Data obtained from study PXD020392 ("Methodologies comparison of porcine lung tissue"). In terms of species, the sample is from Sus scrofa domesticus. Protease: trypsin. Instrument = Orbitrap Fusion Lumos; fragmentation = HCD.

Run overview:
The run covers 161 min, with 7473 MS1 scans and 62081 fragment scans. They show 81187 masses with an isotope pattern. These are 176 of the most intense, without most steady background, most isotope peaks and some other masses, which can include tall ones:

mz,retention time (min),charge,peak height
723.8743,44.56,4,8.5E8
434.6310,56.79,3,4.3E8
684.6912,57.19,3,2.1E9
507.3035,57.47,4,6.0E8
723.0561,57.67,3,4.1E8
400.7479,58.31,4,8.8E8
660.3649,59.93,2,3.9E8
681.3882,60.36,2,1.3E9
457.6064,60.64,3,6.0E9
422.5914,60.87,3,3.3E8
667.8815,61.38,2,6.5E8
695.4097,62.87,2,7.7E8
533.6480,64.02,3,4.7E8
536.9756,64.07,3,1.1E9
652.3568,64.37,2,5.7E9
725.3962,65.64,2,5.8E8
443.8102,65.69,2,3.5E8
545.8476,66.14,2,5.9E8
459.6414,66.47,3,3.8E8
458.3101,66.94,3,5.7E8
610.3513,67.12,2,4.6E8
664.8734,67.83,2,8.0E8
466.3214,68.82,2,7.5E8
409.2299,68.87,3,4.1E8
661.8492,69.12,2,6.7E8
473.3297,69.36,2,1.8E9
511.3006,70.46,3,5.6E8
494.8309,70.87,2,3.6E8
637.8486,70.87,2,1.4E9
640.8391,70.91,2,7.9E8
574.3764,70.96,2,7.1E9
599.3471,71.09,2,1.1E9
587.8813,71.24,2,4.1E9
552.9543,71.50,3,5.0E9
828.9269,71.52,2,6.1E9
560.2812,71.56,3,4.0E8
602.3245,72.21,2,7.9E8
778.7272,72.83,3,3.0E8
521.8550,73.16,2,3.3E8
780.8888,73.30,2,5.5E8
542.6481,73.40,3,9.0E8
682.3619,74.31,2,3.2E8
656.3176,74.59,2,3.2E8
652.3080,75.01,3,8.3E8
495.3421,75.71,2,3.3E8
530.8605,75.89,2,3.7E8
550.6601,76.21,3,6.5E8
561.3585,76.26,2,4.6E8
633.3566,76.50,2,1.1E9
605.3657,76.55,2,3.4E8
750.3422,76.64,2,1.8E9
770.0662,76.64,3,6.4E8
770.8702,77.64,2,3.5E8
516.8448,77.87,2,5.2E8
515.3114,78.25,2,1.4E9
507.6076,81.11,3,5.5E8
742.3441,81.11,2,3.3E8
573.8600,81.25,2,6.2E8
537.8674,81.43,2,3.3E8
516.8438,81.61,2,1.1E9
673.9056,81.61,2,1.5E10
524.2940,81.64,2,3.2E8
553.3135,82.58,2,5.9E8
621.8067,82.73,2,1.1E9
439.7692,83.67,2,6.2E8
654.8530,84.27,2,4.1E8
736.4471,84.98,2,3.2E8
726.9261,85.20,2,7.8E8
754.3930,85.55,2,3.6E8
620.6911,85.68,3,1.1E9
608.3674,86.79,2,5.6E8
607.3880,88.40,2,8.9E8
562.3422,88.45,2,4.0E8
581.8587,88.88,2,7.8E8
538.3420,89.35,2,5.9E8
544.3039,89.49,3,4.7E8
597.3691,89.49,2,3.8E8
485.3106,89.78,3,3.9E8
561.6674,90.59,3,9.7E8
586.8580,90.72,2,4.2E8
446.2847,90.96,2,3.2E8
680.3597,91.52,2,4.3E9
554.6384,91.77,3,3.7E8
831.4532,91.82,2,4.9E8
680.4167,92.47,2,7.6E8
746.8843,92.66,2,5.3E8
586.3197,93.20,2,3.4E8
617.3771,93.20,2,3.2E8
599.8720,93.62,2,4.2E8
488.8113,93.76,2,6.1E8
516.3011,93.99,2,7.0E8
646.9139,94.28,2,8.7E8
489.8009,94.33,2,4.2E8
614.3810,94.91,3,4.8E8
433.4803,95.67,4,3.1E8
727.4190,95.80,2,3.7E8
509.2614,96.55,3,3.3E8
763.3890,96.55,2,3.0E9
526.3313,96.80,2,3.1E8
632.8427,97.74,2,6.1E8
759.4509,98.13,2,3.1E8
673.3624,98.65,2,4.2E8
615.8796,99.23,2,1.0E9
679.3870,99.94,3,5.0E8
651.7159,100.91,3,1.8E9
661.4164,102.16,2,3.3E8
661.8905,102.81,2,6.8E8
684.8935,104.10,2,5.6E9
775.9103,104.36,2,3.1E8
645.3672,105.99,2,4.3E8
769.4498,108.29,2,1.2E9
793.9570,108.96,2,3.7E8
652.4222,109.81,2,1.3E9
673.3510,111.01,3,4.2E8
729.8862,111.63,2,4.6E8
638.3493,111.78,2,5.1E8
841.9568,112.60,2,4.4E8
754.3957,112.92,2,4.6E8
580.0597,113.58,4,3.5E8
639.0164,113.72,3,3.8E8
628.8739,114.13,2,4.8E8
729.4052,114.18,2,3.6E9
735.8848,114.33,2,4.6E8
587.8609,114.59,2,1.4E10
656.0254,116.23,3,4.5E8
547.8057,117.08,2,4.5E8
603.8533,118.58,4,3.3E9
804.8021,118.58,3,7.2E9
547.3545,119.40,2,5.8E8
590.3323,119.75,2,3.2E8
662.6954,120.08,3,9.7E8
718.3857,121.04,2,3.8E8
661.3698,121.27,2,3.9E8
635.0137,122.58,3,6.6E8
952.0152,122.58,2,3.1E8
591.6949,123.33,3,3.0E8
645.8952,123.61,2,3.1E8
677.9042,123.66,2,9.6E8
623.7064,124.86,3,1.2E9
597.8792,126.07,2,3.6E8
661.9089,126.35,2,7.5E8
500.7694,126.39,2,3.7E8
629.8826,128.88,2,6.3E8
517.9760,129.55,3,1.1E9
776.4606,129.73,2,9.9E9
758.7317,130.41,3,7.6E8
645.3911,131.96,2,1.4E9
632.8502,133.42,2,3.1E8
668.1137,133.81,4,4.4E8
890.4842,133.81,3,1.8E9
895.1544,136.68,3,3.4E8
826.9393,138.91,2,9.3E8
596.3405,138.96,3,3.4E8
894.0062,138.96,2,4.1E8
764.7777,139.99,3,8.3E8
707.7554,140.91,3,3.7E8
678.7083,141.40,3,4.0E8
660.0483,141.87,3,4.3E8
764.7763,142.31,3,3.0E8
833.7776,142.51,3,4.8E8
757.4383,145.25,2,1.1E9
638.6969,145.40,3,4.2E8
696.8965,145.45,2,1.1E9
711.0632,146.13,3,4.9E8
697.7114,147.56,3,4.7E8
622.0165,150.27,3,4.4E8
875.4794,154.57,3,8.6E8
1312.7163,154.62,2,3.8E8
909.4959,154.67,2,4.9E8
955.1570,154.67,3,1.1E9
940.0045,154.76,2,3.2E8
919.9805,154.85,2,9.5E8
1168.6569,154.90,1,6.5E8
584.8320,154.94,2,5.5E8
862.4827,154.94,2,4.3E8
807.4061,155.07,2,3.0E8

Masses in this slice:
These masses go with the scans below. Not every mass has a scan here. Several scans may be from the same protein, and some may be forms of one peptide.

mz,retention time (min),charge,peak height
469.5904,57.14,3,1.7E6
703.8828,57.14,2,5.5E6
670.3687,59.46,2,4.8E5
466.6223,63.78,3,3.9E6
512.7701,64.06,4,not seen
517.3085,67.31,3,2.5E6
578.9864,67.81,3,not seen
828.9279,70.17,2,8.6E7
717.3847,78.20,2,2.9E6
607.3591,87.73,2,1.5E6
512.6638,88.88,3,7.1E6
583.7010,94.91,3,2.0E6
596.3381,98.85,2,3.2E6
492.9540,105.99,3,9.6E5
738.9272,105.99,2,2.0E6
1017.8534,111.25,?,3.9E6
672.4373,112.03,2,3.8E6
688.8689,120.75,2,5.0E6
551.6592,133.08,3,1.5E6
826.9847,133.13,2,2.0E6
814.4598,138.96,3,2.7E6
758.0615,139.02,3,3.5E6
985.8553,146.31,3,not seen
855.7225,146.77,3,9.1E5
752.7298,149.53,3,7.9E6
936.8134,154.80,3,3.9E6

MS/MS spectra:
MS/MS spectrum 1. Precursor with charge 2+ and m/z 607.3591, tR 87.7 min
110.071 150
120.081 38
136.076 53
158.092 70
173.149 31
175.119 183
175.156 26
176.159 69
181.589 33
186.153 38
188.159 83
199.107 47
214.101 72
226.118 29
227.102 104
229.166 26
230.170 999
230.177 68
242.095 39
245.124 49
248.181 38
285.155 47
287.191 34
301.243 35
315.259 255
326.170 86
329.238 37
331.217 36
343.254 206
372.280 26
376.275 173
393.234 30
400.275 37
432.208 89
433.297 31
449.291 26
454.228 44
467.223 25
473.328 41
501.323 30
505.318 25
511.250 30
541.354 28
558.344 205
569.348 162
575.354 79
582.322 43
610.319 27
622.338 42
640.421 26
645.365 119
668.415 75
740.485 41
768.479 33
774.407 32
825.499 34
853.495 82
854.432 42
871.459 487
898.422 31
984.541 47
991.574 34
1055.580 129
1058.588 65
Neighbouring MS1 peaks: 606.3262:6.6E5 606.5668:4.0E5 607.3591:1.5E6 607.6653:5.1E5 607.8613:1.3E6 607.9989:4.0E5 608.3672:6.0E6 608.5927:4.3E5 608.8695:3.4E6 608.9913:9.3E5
Assigned peaks:
175.119 → y1
645.365 → y6
774.407 → y7
871.459 → y8
343.254 → b1
569.348 → b3
668.415 → b4
853.495 → b6
158.092 → y1-NH3
245.124 → y2-NH3
854.432 → y8-NH3
315.259 → a1
541.354 → a3
640.421 → a4
825.499 → a6
285.155 → VQG internal
326.170 → PEV internal
454.228 → PEVQ internal
511.250 → PEVQG internal
610.319 → PEVQGV internal
230.170 → whole tag
Call: (+229.16)-LPEVQGVSR
Conf.: 99%
Source protein: Vacuolar protein sorting-associated protein 16 homolog (A0A8D2CF26)

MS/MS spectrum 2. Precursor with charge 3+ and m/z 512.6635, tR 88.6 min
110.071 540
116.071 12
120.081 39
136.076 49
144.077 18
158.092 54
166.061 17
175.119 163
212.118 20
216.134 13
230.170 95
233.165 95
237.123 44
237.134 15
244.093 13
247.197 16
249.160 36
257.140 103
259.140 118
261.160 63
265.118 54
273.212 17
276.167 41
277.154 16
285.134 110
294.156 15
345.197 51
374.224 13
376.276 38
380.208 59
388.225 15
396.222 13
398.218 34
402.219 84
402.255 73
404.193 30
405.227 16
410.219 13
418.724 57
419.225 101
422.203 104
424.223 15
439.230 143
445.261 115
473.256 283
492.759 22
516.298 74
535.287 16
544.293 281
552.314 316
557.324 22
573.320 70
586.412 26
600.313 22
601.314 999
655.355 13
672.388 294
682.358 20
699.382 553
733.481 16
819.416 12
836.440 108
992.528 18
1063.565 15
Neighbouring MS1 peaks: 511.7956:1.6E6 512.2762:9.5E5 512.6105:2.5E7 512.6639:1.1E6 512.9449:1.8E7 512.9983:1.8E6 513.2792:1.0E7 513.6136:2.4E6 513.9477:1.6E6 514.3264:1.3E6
Assigned peaks:
376.276 → y1
586.412 → y3
733.481 → y4
402.255 → b3^2+
120.081 → Imm-F
230.170 → whole tag
Call: (+229.16)-K(+229.16)TDFPIK(+229.16)
Conf.: 90%
Source protein: NUMB endocytic adaptor protein (NUMB, A0A8D1WIA0)
Probable co-eluting peptide: (+229.16)-DGAAGVHFIYTR (3+, m/z 512.61): y1 175.119, y2 276.167, b2 402.219, y3 439.230, b3 473.256, b4 544.293, y4 552.314, b5 601.314, y5 699.382, y6 836.440, y8 992.528, y9 1063.565

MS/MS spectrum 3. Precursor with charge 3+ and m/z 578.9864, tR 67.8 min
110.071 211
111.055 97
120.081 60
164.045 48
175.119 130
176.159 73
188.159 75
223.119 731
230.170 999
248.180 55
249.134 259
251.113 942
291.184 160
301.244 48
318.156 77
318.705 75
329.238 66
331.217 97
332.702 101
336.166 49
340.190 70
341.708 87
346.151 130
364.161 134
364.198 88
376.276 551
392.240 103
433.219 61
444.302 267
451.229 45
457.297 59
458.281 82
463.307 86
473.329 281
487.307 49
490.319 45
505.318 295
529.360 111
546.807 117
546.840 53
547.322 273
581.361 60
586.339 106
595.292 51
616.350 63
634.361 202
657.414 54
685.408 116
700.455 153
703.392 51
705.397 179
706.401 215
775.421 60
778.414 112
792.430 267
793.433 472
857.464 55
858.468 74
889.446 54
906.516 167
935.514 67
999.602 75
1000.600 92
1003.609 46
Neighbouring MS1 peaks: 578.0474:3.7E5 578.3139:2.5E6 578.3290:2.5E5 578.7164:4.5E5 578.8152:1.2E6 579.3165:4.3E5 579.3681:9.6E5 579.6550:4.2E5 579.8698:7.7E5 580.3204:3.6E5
Assigned peaks:
376.276 → y1
505.318 → y2
634.361 → y3
778.414 → y5
331.217 → b1
444.302 → b2
581.361 → b3
291.184 → b3^2+
341.708 → b4^2+
487.307 → y2-H2O
616.350 → y3-H2O
889.446 → y6-NH3
332.702 → b4-H2O^2+
110.071 → Imm-H
120.081 → Imm-F
230.170 → whole tag
Call: (+229.16)-TIHTFQGSEEK(+229.16)
Conf.: 99%
Source protein: DNA helicase B (A0A8D0U582)

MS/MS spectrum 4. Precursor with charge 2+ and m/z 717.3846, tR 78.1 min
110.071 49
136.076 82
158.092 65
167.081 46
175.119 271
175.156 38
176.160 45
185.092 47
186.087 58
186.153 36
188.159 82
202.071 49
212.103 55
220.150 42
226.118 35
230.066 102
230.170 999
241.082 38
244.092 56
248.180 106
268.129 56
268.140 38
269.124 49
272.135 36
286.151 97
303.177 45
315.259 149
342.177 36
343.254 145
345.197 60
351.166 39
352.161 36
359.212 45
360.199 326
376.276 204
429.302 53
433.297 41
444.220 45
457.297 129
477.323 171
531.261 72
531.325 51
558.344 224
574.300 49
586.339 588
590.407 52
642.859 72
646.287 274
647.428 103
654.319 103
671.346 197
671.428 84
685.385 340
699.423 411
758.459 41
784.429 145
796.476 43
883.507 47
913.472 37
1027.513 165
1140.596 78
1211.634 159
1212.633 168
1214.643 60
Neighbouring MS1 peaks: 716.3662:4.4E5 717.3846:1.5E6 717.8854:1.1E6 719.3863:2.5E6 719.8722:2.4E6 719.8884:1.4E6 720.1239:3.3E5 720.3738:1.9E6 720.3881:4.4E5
Assigned peaks:
175.119 → y1
303.177 → y2
343.254 → b1
457.297 → b2
586.339 → b3
699.423 → b4
796.476 → b5
883.507 → b6
158.092 → y1-NH3
286.151 → y2-NH3
671.346 → y6-CH4SO
784.429 → y7-CH4SO
913.472 → y8-CH4SO
1027.513 → y9-CH4SO
315.259 → a1
429.302 → a2
558.344 → a3
671.428 → a4
685.385 → precursor-CH4SO^2+
230.170 → whole tag
Call: (+229.16)-INELPSTM(+15.99)QR
Conf.: 99%
Source protein: NUMB endocytic adaptor protein (NUMB, A0A8D1WIA0)

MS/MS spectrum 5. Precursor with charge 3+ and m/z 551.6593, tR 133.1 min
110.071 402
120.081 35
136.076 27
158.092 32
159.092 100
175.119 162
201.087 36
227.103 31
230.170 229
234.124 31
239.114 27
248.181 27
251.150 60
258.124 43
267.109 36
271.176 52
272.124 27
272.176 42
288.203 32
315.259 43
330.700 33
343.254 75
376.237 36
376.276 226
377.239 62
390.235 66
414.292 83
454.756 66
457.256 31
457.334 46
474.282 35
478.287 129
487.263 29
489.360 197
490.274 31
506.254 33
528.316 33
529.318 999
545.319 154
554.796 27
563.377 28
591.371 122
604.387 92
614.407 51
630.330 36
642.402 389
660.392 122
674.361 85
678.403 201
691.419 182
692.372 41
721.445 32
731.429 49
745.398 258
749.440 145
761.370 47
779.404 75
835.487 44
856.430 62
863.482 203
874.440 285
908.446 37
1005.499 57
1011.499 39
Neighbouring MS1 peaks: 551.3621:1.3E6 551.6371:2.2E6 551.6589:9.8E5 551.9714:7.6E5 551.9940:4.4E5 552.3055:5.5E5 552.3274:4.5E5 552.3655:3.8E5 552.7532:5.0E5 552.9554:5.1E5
Assigned peaks:
376.276 → y1
489.360 → y2
604.387 → y3
691.419 → y4
377.239 → b1
478.287 → b2
591.371 → b3
678.403 → b4
749.440 → b5
863.482 → b6
660.392 → b4-H2O
731.429 → b5-H2O
563.377 → a3
721.445 → a5
835.487 → a6
120.081 → Imm-F
230.170 → whole tag
Call: (+229.16)-FTLSANVSDLK(+229.16)
Conf.: 99%
Source protein: Vacuolar protein sorting-associated protein 16 homolog (A0A8D2CF26)

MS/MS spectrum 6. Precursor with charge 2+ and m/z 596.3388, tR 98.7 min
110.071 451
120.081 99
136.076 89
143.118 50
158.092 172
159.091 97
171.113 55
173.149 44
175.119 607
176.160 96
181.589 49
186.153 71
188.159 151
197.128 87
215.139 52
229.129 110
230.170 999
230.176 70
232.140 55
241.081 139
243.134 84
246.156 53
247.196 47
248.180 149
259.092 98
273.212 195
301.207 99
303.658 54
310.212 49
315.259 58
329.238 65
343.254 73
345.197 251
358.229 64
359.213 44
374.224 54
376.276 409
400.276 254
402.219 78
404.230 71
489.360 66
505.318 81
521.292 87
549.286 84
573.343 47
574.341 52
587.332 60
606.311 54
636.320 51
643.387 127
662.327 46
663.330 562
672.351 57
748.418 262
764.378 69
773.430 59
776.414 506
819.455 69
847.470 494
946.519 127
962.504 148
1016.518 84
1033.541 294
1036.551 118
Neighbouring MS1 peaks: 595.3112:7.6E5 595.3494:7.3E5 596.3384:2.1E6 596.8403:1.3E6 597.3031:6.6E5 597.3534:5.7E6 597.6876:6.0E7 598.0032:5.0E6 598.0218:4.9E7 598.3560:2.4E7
Assigned peaks:
175.119 → y1
246.156 → y2
643.387 → y7
847.470 → y9
345.197 → b1
402.219 → b2
549.286 → b3
606.311 → b4
663.330 → b5
776.414 → b6
946.519 → b8
158.092 → y1-NH3
229.129 → y2-NH3
773.430 → y8-NH3
374.224 → a2
521.292 → a3
748.418 → a6
587.332 → precursor-H2O^2+
120.081 → Imm-F
230.170 → whole tag
Call: (+229.16)-DGFGGLAVAR
Conf.: 99%
Source protein: Far upstream element binding protein 3 (FUBP3, A0A8D1EQ16)

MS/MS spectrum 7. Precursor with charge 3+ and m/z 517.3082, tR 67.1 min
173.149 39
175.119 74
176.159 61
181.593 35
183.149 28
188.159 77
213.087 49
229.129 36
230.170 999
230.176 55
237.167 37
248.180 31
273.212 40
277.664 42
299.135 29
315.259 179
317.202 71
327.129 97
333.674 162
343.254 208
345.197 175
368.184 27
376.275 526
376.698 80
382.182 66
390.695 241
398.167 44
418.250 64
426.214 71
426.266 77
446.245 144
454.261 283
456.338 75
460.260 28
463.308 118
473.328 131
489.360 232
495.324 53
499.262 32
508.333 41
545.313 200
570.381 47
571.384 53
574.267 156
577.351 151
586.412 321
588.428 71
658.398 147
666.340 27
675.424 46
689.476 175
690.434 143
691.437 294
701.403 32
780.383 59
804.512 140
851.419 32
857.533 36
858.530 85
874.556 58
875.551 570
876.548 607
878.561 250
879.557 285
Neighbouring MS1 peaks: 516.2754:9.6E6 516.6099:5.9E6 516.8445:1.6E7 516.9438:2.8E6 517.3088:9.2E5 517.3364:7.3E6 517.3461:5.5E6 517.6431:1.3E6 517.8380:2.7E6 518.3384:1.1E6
Assigned peaks:
376.275 → y1
489.360 → y2
586.412 → y3
317.202 → b1
454.261 → b2
666.340 → b4
333.674 → b4^2+
780.383 → b5
390.695 → b5^2+
851.419 → b6
426.214 → b6^2+
382.182 → b5-NH3^2+
426.266 → a2
327.129 → PDN internal
398.167 → PDNA internal
230.170 → whole tag
Call: (+229.16)-SHPDNAIPIK(+229.16)
Conf.: 99%
Source protein: CTD nuclear envelope phosphatase 1 (A0A8D1AIH6)

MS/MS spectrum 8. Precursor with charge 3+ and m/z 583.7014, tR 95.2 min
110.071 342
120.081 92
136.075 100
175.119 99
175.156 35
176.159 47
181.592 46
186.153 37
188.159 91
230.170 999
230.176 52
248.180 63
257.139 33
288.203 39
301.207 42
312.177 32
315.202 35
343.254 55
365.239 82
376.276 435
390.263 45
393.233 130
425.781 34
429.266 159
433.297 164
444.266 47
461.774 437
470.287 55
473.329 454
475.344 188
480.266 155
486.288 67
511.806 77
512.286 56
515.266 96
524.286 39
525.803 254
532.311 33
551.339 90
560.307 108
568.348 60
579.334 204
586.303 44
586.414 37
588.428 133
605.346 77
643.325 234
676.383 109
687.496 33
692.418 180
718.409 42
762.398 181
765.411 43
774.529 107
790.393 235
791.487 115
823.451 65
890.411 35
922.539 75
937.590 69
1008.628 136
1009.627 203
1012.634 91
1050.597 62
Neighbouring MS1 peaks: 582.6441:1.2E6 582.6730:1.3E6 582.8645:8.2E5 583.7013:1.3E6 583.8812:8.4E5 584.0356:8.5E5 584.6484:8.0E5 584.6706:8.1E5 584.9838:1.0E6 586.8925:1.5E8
Assigned peaks:
376.276 → y1
473.329 → y2
586.414 → y3
922.539 → b4
461.774 → b4^2+
1050.597 → b5
525.803 → b5^2+
136.075 → Imm-Y
230.170 → whole tag
Call: (+229.16)-K(+229.16)GYDQIIPK(+229.16)
Conf.: 99%
Source protein: Protein O-glucosyltransferase 1 (POGLUT1, F1SPB0)

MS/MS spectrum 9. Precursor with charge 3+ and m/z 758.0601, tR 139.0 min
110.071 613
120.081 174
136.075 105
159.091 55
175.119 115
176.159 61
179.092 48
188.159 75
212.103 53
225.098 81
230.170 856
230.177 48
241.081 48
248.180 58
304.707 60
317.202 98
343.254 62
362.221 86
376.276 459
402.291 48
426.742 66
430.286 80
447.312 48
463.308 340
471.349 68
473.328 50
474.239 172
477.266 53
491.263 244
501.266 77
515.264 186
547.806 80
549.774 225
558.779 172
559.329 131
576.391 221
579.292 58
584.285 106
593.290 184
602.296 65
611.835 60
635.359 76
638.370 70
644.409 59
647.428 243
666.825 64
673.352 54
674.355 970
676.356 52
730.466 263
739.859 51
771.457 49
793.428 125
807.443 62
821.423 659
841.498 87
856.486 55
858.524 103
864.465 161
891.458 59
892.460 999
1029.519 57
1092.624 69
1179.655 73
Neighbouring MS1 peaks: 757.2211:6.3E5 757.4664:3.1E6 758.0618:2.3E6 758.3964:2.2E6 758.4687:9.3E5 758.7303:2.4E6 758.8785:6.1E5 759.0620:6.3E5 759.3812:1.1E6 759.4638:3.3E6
Assigned peaks:
376.276 → y1
463.308 → y2
576.391 → y3
647.428 → y4
317.202 → b1
430.286 → b2
559.329 → b3
674.355 → b4
821.423 → b5
892.460 → b6
1029.519 → b7
515.264 → b7^2+
558.779 → b8^2+
602.296 → b9^2+
739.859 → b11^2+
730.466 → y5-CH4SO
858.524 → y6-CH4SO
1092.624 → y8-CH4SO
1179.655 → y9-CH4SO
549.774 → b8-H2O^2+
593.290 → b9-H2O^2+
666.825 → b10-H2O^2+
402.291 → a2
793.428 → a5
864.465 → a6
225.098 → HS internal
110.071 → Imm-H
120.081 → Imm-F
230.170 → whole tag
Call: (+229.16)-SIEDFAHSSFQM(+15.99)ALSK(+229.16)
Conf.: 99%
Source protein: Isocitrate dehydrogenase [NADP] (A0A8D0XV67)

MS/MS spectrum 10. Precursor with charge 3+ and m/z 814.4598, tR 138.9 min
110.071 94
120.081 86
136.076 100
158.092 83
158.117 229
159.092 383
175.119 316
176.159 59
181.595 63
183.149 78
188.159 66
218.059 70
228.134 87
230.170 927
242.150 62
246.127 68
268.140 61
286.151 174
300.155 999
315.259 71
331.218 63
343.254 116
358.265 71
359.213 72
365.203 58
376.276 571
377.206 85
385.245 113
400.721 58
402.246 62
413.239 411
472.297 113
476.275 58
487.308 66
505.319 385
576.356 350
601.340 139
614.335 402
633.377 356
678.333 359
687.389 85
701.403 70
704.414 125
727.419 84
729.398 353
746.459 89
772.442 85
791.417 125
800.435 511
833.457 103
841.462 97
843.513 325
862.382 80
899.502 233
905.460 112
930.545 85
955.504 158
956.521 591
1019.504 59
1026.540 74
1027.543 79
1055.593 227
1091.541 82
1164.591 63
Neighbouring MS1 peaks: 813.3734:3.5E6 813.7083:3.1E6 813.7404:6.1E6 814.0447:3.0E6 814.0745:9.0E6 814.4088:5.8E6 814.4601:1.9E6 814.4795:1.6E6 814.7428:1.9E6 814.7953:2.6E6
Assigned peaks:
376.276 → y1
505.319 → y2
576.356 → y3
633.377 → y4
746.459 → y5
843.513 → y6
930.545 → y7
343.254 → b1
472.297 → b2
601.340 → b3
729.398 → b4
800.435 → b5
899.502 → b6
956.521 → b7
1055.593 → b8
358.265 → y1-H2O
487.308 → y2-H2O
315.259 → a1
701.403 → a4
772.442 → a5
228.134 → AVG internal
242.150 → LGA internal
230.170 → whole tag
Call: (+229.16)-LEEQAVGVIQNTSPLGAEK(+229.16)
Conf.: 99%
Source protein: Spectrin repeat containing nuclear envelope family member 3 (A0A8D0ZNY4)
Probable co-eluting peptide: (+229.16)-M(+15.99)VSDINNAWGC(+57.02)LEQAEK(+229.16) (3+, m/z 813.74): b2 476.275, b4 678.333, y4 704.414, b5 791.417, y5 833.457, b6 905.460, b7 1019.504

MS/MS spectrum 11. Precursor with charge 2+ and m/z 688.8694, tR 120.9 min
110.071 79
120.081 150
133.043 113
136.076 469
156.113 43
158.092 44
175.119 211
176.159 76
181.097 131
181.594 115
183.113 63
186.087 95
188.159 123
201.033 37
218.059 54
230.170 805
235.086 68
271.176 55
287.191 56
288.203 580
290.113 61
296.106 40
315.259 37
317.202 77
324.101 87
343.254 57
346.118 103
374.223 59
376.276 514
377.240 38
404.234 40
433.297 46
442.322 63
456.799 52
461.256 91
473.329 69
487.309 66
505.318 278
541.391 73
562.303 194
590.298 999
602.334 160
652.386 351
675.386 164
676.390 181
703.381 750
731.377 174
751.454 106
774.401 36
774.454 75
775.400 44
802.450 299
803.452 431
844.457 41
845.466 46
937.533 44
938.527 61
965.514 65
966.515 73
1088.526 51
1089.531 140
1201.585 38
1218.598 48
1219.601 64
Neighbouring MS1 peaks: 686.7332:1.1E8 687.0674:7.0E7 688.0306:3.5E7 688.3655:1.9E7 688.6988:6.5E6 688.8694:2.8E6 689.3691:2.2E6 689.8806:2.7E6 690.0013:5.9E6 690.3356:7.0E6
Assigned peaks:
175.119 → y1
288.203 → y2
774.401 → y6
1089.531 → y9
287.191 → b1
374.223 → b2
487.309 → b3
602.334 → b4
731.377 → b5
844.457 → b6
1088.526 → b8
158.092 → y1-NH3
271.176 → y2-NH3
703.381 → a5
230.170 → whole tag
775.400 → y6 M+1
845.466 → b6 M+1
Call: (+229.16)-GSLDELEDLR with an M+1 precursor
Conf.: 99%
Source protein: Spectrin repeat containing nuclear envelope family member 3 (A0A8D0ZNY4)

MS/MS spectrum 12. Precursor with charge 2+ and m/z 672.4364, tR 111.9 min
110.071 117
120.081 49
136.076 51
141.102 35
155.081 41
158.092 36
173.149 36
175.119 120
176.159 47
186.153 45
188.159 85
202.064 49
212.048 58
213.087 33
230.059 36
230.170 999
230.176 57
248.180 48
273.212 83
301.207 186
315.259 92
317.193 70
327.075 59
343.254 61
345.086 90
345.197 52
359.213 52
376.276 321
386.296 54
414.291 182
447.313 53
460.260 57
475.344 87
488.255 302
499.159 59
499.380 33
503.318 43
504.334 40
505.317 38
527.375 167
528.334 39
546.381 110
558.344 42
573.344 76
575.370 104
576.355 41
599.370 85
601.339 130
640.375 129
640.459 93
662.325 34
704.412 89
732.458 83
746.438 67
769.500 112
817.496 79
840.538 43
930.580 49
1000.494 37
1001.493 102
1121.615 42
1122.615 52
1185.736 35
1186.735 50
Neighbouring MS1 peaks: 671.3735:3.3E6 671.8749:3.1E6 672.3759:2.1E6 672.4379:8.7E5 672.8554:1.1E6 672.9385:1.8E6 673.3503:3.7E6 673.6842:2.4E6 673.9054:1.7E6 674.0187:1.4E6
Assigned peaks:
376.276 → y1
504.334 → y2
575.370 → y3
704.412 → y4
817.496 → y5
930.580 → y6
301.207 → b1
414.291 → b2
527.375 → b3
640.459 → b4
769.500 → b5
840.538 → b6
558.344 → y3-NH3
273.212 → a1
386.296 → a2
499.380 → a3
230.170 → whole tag
Call: (+229.16)-ALLLEAQK(+229.16)
Conf.: 99%
Source protein: Vacuolar protein sorting-associated protein 16 homolog (A0A8D2CF26)

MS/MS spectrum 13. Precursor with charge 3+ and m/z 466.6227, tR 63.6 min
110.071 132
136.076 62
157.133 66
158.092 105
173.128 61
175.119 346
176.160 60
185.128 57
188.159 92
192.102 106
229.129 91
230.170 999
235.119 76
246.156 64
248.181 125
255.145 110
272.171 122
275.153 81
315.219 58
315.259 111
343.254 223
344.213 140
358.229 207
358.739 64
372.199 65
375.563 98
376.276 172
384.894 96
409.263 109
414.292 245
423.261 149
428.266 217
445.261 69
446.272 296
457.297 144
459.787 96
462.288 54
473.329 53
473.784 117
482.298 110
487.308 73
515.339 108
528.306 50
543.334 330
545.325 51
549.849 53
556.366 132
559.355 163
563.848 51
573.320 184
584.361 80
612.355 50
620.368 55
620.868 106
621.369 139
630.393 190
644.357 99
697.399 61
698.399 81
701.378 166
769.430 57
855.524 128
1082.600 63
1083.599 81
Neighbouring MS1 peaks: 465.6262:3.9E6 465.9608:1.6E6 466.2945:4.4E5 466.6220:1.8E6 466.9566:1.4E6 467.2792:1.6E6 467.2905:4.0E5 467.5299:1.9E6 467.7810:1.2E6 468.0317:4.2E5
Assigned peaks:
175.119 → y1
272.171 → y2
315.219 → y3^2+
855.524 → y5
428.266 → y5^2+
528.306 → y7^2+
343.254 → b1
414.292 → b2
543.334 → b3
769.430 → b5
563.848 → b6^2+
158.092 → y1-NH3
255.145 → y2-NH3
315.259 → a1
515.339 → a3
584.361 → PEK(+229.16) internal
230.170 → whole tag
Call: (+229.16)-LAEPEK(+229.16)PR
Conf.: 99%
Source protein: E3 ubiquitin-protein ligase makorin-2 (MKRN2, A0A4X1UCK1)

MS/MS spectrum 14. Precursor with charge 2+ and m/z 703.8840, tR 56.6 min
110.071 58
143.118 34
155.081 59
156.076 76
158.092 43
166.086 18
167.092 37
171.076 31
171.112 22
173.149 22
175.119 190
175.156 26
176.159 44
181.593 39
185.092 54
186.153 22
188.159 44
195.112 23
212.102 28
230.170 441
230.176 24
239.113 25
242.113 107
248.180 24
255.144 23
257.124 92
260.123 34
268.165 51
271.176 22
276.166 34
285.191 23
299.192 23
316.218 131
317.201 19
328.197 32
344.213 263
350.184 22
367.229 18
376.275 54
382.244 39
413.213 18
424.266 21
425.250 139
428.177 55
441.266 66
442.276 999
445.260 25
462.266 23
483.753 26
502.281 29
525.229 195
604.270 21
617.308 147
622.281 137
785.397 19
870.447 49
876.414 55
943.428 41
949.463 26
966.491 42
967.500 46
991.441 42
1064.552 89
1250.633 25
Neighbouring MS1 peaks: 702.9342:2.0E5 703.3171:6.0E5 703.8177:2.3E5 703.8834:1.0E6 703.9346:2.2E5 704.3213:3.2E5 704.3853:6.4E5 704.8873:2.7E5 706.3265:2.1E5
Assigned peaks:
175.119 → y1
442.276 → y4
966.491 → y9
483.753 → y9^2+
344.213 → b1
441.266 → b2
158.092 → y1-NH3
271.176 → y2-NH3
328.197 → y3-NH3
424.266 → y4-H2O
425.250 → y4-NH3
949.463 → y9-NH3
316.218 → a1
143.118 → GL-CO internal
155.081 → PG internal
171.112 → GL internal
195.112 → PP internal
212.102 → PN internal
268.165 → PGL internal
428.177 → PNTD internal
525.229 → PPNTD internal
622.281 → PPPNTD internal
230.170 → whole tag
967.500 → y9 M+1
Call: (+229.16)-NPPPNTDPGLR
Conf.: 90%
Source protein: Far upstream element binding protein 3 (FUBP3, A0A8D1EQ16)

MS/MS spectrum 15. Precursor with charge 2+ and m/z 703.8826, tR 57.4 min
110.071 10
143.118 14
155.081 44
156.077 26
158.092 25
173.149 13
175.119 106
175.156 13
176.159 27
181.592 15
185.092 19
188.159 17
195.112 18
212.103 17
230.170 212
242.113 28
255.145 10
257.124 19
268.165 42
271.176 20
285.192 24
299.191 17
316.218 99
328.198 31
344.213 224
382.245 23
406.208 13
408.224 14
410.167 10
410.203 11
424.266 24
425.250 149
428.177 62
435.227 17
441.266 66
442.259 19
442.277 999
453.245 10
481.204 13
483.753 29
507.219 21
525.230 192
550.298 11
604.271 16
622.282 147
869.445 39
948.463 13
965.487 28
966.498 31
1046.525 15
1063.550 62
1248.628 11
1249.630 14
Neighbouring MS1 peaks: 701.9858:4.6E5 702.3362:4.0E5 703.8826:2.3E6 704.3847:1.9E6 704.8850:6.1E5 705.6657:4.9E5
Same precursor as scan 14. The peaks in common include that scan's b1, b2, y1, y4, y9 and y9^2+.
Assigned peaks:
175.119 → y1
442.277 → y4
869.445 → y8
435.227 → y8^2+
966.498 → y9
483.753 → y9^2+
1063.550 → y10
344.213 → b1
441.266 → b2
965.487 → b7
158.092 → y1-NH3
271.176 → y2-NH3
328.198 → y3-NH3
424.266 → y4-H2O
425.250 → y4-NH3
1046.525 → y10-NH3
948.463 → b7-NH3
316.218 → a1
155.081 → PG internal
195.112 → PP internal
212.103 → PN internal
268.165 → PGL internal
406.208 → PPPN internal
410.203 → PPNT internal
428.177 → PNTD internal
525.230 → PPNTD internal
622.282 → PPPNTD internal
230.170 → whole tag
Call: (+229.16)-NPPPNTDPGLR
Conf.: 99%
Source protein: Far upstream element binding protein 3 (FUBP3, A0A8D1EQ16)

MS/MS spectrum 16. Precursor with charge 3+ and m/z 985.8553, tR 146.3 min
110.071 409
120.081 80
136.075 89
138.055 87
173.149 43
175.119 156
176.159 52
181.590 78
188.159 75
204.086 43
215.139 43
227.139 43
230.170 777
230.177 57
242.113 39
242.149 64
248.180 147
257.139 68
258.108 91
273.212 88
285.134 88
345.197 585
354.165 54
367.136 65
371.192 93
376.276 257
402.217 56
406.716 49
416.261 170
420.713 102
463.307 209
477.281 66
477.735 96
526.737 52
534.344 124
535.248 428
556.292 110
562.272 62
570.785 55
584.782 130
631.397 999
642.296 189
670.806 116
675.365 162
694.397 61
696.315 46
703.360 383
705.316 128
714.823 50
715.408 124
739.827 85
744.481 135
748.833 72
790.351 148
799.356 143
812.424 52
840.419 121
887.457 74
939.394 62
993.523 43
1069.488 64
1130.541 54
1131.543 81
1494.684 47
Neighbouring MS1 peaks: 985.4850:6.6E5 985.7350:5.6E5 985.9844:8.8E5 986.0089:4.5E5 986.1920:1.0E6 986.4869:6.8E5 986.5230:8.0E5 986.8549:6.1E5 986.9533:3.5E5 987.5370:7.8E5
Assigned peaks:
376.276 → y1
463.307 → y2
534.344 → y3
631.397 → y4
744.481 → y5
345.197 → b1
402.217 → b2
556.292 → b4
703.360 → b5
840.419 → b6
420.713 → b6^2+
477.735 → b7^2+
1069.488 → b8
535.248 → b8^2+
584.782 → b9^2+
642.296 → b10^2+
670.806 → b11^2+
526.737 → b8-NH3^2+
705.316 → b12-H2O^2+
748.833 → b13-H2O^2+
799.356 → b14-H2O^2+
675.365 → a5
812.424 → a6
215.139 → TI internal
242.149 → IQ internal
257.139 → FH-CO internal
258.108 → QE internal
285.134 → FH internal
367.136 → HND internal
371.192 → IQE internal
110.071 → Imm-H
120.081 → Imm-F
230.170 → whole tag
Call: (+229.16)-N(+0.98)GPGFHNDVDGSSTIQELLIPASK(+229.16)
Conf.: 99%
Source protein: Far upstream element binding protein 3 (FUBP3, A0A8D1EQ16)

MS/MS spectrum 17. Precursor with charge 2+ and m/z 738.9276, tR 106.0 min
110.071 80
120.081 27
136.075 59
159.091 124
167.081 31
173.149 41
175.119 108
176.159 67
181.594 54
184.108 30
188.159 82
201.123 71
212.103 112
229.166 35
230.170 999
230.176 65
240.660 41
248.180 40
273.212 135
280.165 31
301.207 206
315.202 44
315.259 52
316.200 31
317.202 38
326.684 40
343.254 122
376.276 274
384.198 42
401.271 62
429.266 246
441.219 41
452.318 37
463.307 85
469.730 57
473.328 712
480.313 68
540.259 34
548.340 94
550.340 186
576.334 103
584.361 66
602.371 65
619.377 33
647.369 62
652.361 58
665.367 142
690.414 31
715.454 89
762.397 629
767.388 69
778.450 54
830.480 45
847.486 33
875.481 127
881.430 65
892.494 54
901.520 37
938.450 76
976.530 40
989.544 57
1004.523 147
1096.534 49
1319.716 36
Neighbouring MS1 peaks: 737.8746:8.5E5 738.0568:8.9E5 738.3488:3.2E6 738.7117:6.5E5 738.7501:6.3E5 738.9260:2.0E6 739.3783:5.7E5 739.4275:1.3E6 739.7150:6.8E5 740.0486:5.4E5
Assigned peaks:
376.276 → y1
473.328 → y2
602.371 → y3
715.454 → y4
830.480 → y5
901.520 → y6
301.207 → b1
429.266 → b2
576.334 → b3
647.369 → b4
762.397 → b5
875.481 → b6
1004.523 → b7
584.361 → y3-H2O
273.212 → a1
401.271 → a2
548.340 → a3
619.377 → a4
847.486 → a6
976.530 → a7
120.081 → Imm-F
230.170 → whole tag
Call: (+229.16)-AQFADIEPK(+229.16)
Conf.: 99%
Source protein: hypoxia-inducible factor-proline dioxygenase (A0A8D1SYQ7)

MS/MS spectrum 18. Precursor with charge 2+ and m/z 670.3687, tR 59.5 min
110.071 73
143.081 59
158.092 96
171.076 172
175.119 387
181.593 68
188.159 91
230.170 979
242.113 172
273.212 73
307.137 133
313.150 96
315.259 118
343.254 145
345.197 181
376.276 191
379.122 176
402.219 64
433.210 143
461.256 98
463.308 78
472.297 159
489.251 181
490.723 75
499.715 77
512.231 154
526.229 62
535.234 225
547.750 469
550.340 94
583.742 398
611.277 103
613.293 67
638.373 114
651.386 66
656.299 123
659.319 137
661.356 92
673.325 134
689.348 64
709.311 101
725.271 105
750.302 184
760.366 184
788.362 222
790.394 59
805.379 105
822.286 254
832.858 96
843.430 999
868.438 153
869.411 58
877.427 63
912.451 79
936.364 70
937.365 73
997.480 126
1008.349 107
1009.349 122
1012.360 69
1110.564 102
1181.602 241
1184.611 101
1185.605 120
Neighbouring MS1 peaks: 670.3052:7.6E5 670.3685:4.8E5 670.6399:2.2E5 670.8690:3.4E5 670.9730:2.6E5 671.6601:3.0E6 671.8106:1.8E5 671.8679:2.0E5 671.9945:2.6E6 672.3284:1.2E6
Assigned peaks:
376.276 → y1
463.308 → y2
550.340 → y3
651.386 → y4
868.438 → y6
997.480 → y7
343.254 → b1
472.297 → b2
689.348 → b4
790.394 → b5
877.427 → b6
315.259 → a1
661.356 → precursor-H2O^2+
230.170 → whole tag
Call: (+229.16)-LEGC(+57.02)TSSK(+229.16)
Conf.: 90%
Source protein: Shootin-1 (SHTN1, A0A8D2CDI7)

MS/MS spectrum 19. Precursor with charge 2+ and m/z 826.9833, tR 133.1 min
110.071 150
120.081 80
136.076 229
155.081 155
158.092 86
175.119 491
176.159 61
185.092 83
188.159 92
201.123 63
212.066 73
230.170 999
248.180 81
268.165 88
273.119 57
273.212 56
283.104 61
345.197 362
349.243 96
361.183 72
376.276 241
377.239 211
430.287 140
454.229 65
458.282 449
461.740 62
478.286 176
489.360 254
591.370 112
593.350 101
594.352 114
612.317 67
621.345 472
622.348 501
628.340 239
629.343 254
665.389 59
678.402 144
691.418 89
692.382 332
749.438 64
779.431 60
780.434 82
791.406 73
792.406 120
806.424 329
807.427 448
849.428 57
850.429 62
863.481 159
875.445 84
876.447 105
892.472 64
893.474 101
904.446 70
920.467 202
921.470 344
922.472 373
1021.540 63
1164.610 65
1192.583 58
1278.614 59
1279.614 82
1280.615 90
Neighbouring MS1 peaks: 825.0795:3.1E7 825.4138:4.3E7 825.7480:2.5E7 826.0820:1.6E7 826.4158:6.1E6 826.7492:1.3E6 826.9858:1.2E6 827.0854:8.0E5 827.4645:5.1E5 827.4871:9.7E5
The same neutral mass as scan 5, at another charge and at about the same time. Shared peaks include scan 5's b2, b3, b4, b5, b6, y1, y2 and y4.
Assigned peaks:
376.276 → y1
489.360 → y2
691.418 → y4
377.239 → b1
478.286 → b2
591.370 → b3
678.402 → b4
749.438 → b5
863.481 → b6
1164.610 → b9
349.243 → a1
120.081 → Imm-F
230.170 → whole tag
Call: (+229.16)-FTLSANVSDLK(+229.16)
Conf.: 99%
Source protein: Vacuolar protein sorting-associated protein 16 homolog (A0A8D2CF26)

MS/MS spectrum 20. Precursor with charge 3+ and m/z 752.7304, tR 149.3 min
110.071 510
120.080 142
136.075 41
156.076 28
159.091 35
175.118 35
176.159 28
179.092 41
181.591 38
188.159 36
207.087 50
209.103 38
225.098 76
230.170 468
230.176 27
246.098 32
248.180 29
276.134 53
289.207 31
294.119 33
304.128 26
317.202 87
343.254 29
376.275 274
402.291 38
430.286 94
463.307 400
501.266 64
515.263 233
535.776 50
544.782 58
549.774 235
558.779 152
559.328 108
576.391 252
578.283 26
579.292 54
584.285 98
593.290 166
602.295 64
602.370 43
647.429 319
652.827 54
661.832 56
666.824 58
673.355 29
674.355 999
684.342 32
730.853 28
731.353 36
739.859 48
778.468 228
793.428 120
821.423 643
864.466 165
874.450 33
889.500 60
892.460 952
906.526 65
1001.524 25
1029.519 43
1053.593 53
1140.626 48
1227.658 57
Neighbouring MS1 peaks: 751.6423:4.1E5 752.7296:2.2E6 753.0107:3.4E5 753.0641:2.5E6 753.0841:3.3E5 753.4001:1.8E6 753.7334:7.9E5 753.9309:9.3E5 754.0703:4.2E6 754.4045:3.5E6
Compared with scan 9, this peptide measures about 15.99 Da lighter. Recurring here: that scan's b7^2+, b8^2+, b9^2+, b11^2+, y1, y2, y3 and y4.
Assigned peaks:
376.275 → y1
463.307 → y2
576.391 → y3
647.429 → y4
778.468 → y5
906.526 → y6
1053.593 → y7
1140.626 → y8
1227.658 → y9
317.202 → b1
430.286 → b2
559.328 → b3
674.355 → b4
821.423 → b5
892.460 → b6
1029.519 → b7
515.263 → b7^2+
558.779 → b8^2+
602.295 → b9^2+
739.859 → b11^2+
889.500 → y6-NH3
874.450 → b6-H2O
549.774 → b8-H2O^2+
593.290 → b9-H2O^2+
666.824 → b10-H2O^2+
730.853 → b11-H2O^2+
289.207 → a1
402.291 → a2
793.428 → a5
864.466 → a6
1001.524 → a7
207.087 → HS-H2O internal
209.103 → AH internal
225.098 → HS internal
276.134 → FQ internal
110.071 → Imm-H
120.080 → Imm-F
230.170 → whole tag
731.353 → b11-H2O^2+ M+1
Call: (+229.16)-SIEDFAHSSFQMALSK(+229.16)
Conf.: 99%
Source protein: Isocitrate dehydrogenase [NADP] (A0A8D0XV67)

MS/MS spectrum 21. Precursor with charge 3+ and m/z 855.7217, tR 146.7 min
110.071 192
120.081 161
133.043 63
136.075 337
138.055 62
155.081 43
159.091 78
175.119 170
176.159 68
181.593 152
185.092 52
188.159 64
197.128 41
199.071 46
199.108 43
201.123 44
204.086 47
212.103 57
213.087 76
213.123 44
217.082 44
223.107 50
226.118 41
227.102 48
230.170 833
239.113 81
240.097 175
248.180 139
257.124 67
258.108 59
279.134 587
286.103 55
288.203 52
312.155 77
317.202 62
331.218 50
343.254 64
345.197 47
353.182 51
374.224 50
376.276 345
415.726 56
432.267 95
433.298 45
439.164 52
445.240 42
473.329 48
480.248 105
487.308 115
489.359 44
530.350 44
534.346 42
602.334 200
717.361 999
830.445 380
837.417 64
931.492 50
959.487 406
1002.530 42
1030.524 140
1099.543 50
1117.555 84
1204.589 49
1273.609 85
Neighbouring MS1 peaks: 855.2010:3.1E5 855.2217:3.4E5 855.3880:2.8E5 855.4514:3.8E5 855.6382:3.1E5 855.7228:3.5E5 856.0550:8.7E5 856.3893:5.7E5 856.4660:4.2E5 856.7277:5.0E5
Assigned peaks:
279.134 → y2
439.164 → y3
317.202 → b1
374.224 → b2
487.308 → b3
602.334 → b4
717.361 → b5
830.445 → b6
959.487 → b7
1030.524 → b8
1117.555 → b9
1204.589 → b10
1099.543 → b9-H2O
1273.609 → b11-H2O
931.492 → a7
1002.530 → a8
199.071 → SE-H2O internal
217.082 → SE internal
240.097 → EQ-H2O internal
257.124 → QQ internal
258.108 → EQ internal
133.043 → Imm-C(cam)
136.075 → Imm-Y
230.170 → whole tag
Call: (+229.16)-SGLDDLEASSSYSSEQQLC(+57.02)PY
Conf.: 99%
Source protein: E3 ubiquitin-protein ligase makorin-2 (MKRN2, A0A4X1UCK1)

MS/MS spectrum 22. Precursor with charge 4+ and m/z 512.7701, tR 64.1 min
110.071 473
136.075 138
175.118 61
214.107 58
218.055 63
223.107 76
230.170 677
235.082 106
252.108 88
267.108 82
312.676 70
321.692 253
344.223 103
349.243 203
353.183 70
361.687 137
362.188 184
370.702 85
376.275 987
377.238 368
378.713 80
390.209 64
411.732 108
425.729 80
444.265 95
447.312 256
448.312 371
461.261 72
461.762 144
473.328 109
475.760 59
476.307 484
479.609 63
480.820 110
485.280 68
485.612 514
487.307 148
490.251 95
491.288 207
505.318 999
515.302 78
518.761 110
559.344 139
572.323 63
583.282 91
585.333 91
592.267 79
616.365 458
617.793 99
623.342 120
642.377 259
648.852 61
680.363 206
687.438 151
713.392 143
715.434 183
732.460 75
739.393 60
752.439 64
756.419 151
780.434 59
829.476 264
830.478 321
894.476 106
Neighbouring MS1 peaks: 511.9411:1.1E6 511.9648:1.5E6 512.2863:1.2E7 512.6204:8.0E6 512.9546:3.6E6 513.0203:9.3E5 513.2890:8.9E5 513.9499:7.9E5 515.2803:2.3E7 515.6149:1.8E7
Assigned peaks:
376.275 → y1
447.312 → y2
377.238 → b1
585.333 → b3
713.392 → b4
425.729 → b5^2+
490.251 → b6^2+
518.761 → b7^2+
583.282 → b8^2+
617.793 → b9-H2O^2+
349.243 → a1
110.071 → Imm-H
136.075 → Imm-Y
230.170 → whole tag
Call: (+229.16)-FHAQHEGESVSYAK(+229.16)
Conf.: 99%
Source protein: Nuclear receptor coactivator (NCOA2, A0A4X1UTR1)

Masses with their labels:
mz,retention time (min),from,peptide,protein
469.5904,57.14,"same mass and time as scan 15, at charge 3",(+229.16)-NPPPNTDPGLR,FUBP3
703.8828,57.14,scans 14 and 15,(+229.16)-NPPPNTDPGLR,FUBP3
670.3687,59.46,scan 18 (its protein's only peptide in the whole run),(+229.16)-LEGC(+57.02)TSSK(+229.16),SHTN1 (rests on one peptide)
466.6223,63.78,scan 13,(+229.16)-LAEPEK(+229.16)PR,MKRN2
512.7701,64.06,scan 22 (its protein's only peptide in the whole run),(+229.16)-FHAQHEGESVSYAK(+229.16),NCOA2 (rests on one peptide)
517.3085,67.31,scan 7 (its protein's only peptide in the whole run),(+229.16)-SHPDNAIPIK(+229.16),CTD nuclear envelope phosphatase 1 (A0A8D1AIH6) (rests on one peptide)
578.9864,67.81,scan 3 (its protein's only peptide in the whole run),(+229.16)-TIHTFQGSEEK(+229.16),DNA helicase B (A0A8D0U582) (rests on one peptide)
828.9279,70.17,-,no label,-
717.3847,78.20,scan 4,(+229.16)-INELPSTM(+15.99)QR,NUMB
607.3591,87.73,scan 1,(+229.16)-LPEVQGVSR,Vacuolar protein sorting-associated protein 16 homolog (A0A8D2CF26)
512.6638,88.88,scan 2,(+229.16)-K(+229.16)TDFPIK(+229.16),NUMB
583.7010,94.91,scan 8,(+229.16)-K(+229.16)GYDQIIPK(+229.16),POGLUT1
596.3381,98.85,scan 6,(+229.16)-DGFGGLAVAR,FUBP3
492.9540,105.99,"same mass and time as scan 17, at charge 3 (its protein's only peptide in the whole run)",(+229.16)-AQFADIEPK(+229.16),hypoxia-inducible factor-proline dioxygenase (A0A8D1SYQ7) (rests on one peptide)
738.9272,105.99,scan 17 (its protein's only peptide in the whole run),(+229.16)-AQFADIEPK(+229.16),hypoxia-inducible factor-proline dioxygenase (A0A8D1SYQ7) (rests on one peptide)
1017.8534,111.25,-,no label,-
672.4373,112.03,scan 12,(+229.16)-ALLLEAQK(+229.16),Vacuolar protein sorting-associated protein 16 homolog (A0A8D2CF26)
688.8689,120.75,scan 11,(+229.16)-GSLDELEDLR with an M+1 precursor,Spectrin repeat containing nuclear envelope family member 3 (A0A8D0ZNY4)
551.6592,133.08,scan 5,(+229.16)-FTLSANVSDLK(+229.16),Vacuolar protein sorting-associated protein 16 homolog (A0A8D2CF26)
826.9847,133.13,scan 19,(+229.16)-FTLSANVSDLK(+229.16),Vacuolar protein sorting-associated protein 16 homolog (A0A8D2CF26)
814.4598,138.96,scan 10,(+229.16)-LEEQAVGVIQNTSPLGAEK(+229.16),Spectrin repeat containing nuclear envelope family member 3 (A0A8D0ZNY4)
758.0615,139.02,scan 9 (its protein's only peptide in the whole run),(+229.16)-SIEDFAHSSFQM(+15.99)ALSK(+229.16),Isocitrate dehydrogenase [NADP] (A0A8D0XV67) (rests on one peptide)
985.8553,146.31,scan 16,(+229.16)-N(+0.98)GPGFHNDVDGSSTIQELLIPASK(+229.16),FUBP3
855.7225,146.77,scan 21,(+229.16)-SGLDDLEASSSYSSEQQLC(+57.02)PY,MKRN2
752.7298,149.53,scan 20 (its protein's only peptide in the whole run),(+229.16)-SIEDFAHSSFQMALSK(+229.16),Isocitrate dehydrogenase [NADP] (A0A8D0XV67) (rests on one peptide)
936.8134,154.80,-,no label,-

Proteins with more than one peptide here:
- Scans 1, 5, 12 and 19: 3 peptides of Vacuolar protein sorting-associated protein 16 homolog (A0A8D2CF26). These scans cover residues 153-163, 347-354 and 475-483 of its 871 residues.
- Scans 2 and 4: 2 peptides of NUMB endocytic adaptor protein (NUMB, A0A8D1WIA0). These scans cover residues 298-314 of its 653 residues.
- Scans 6, 14, 15 and 16: 3 peptides of Far upstream element binding protein 3 (FUBP3, A0A8D1EQ16). These scans cover residues 246-269, 424-433 and 489-499 of its 747 residues.
- Scans 10 and 11: 2 peptides of Spectrin repeat containing nuclear envelope family member 3 (A0A8D0ZNY4). These scans cover residues 313-331 and 905-914 of its 1036 residues.
- Scans 13 and 21: 2 peptides of E3 ubiquitin-protein ligase makorin-2 (MKRN2, A0A4X1UCK1). These scans cover residues 225-245 and 426-433 of its 488 residues.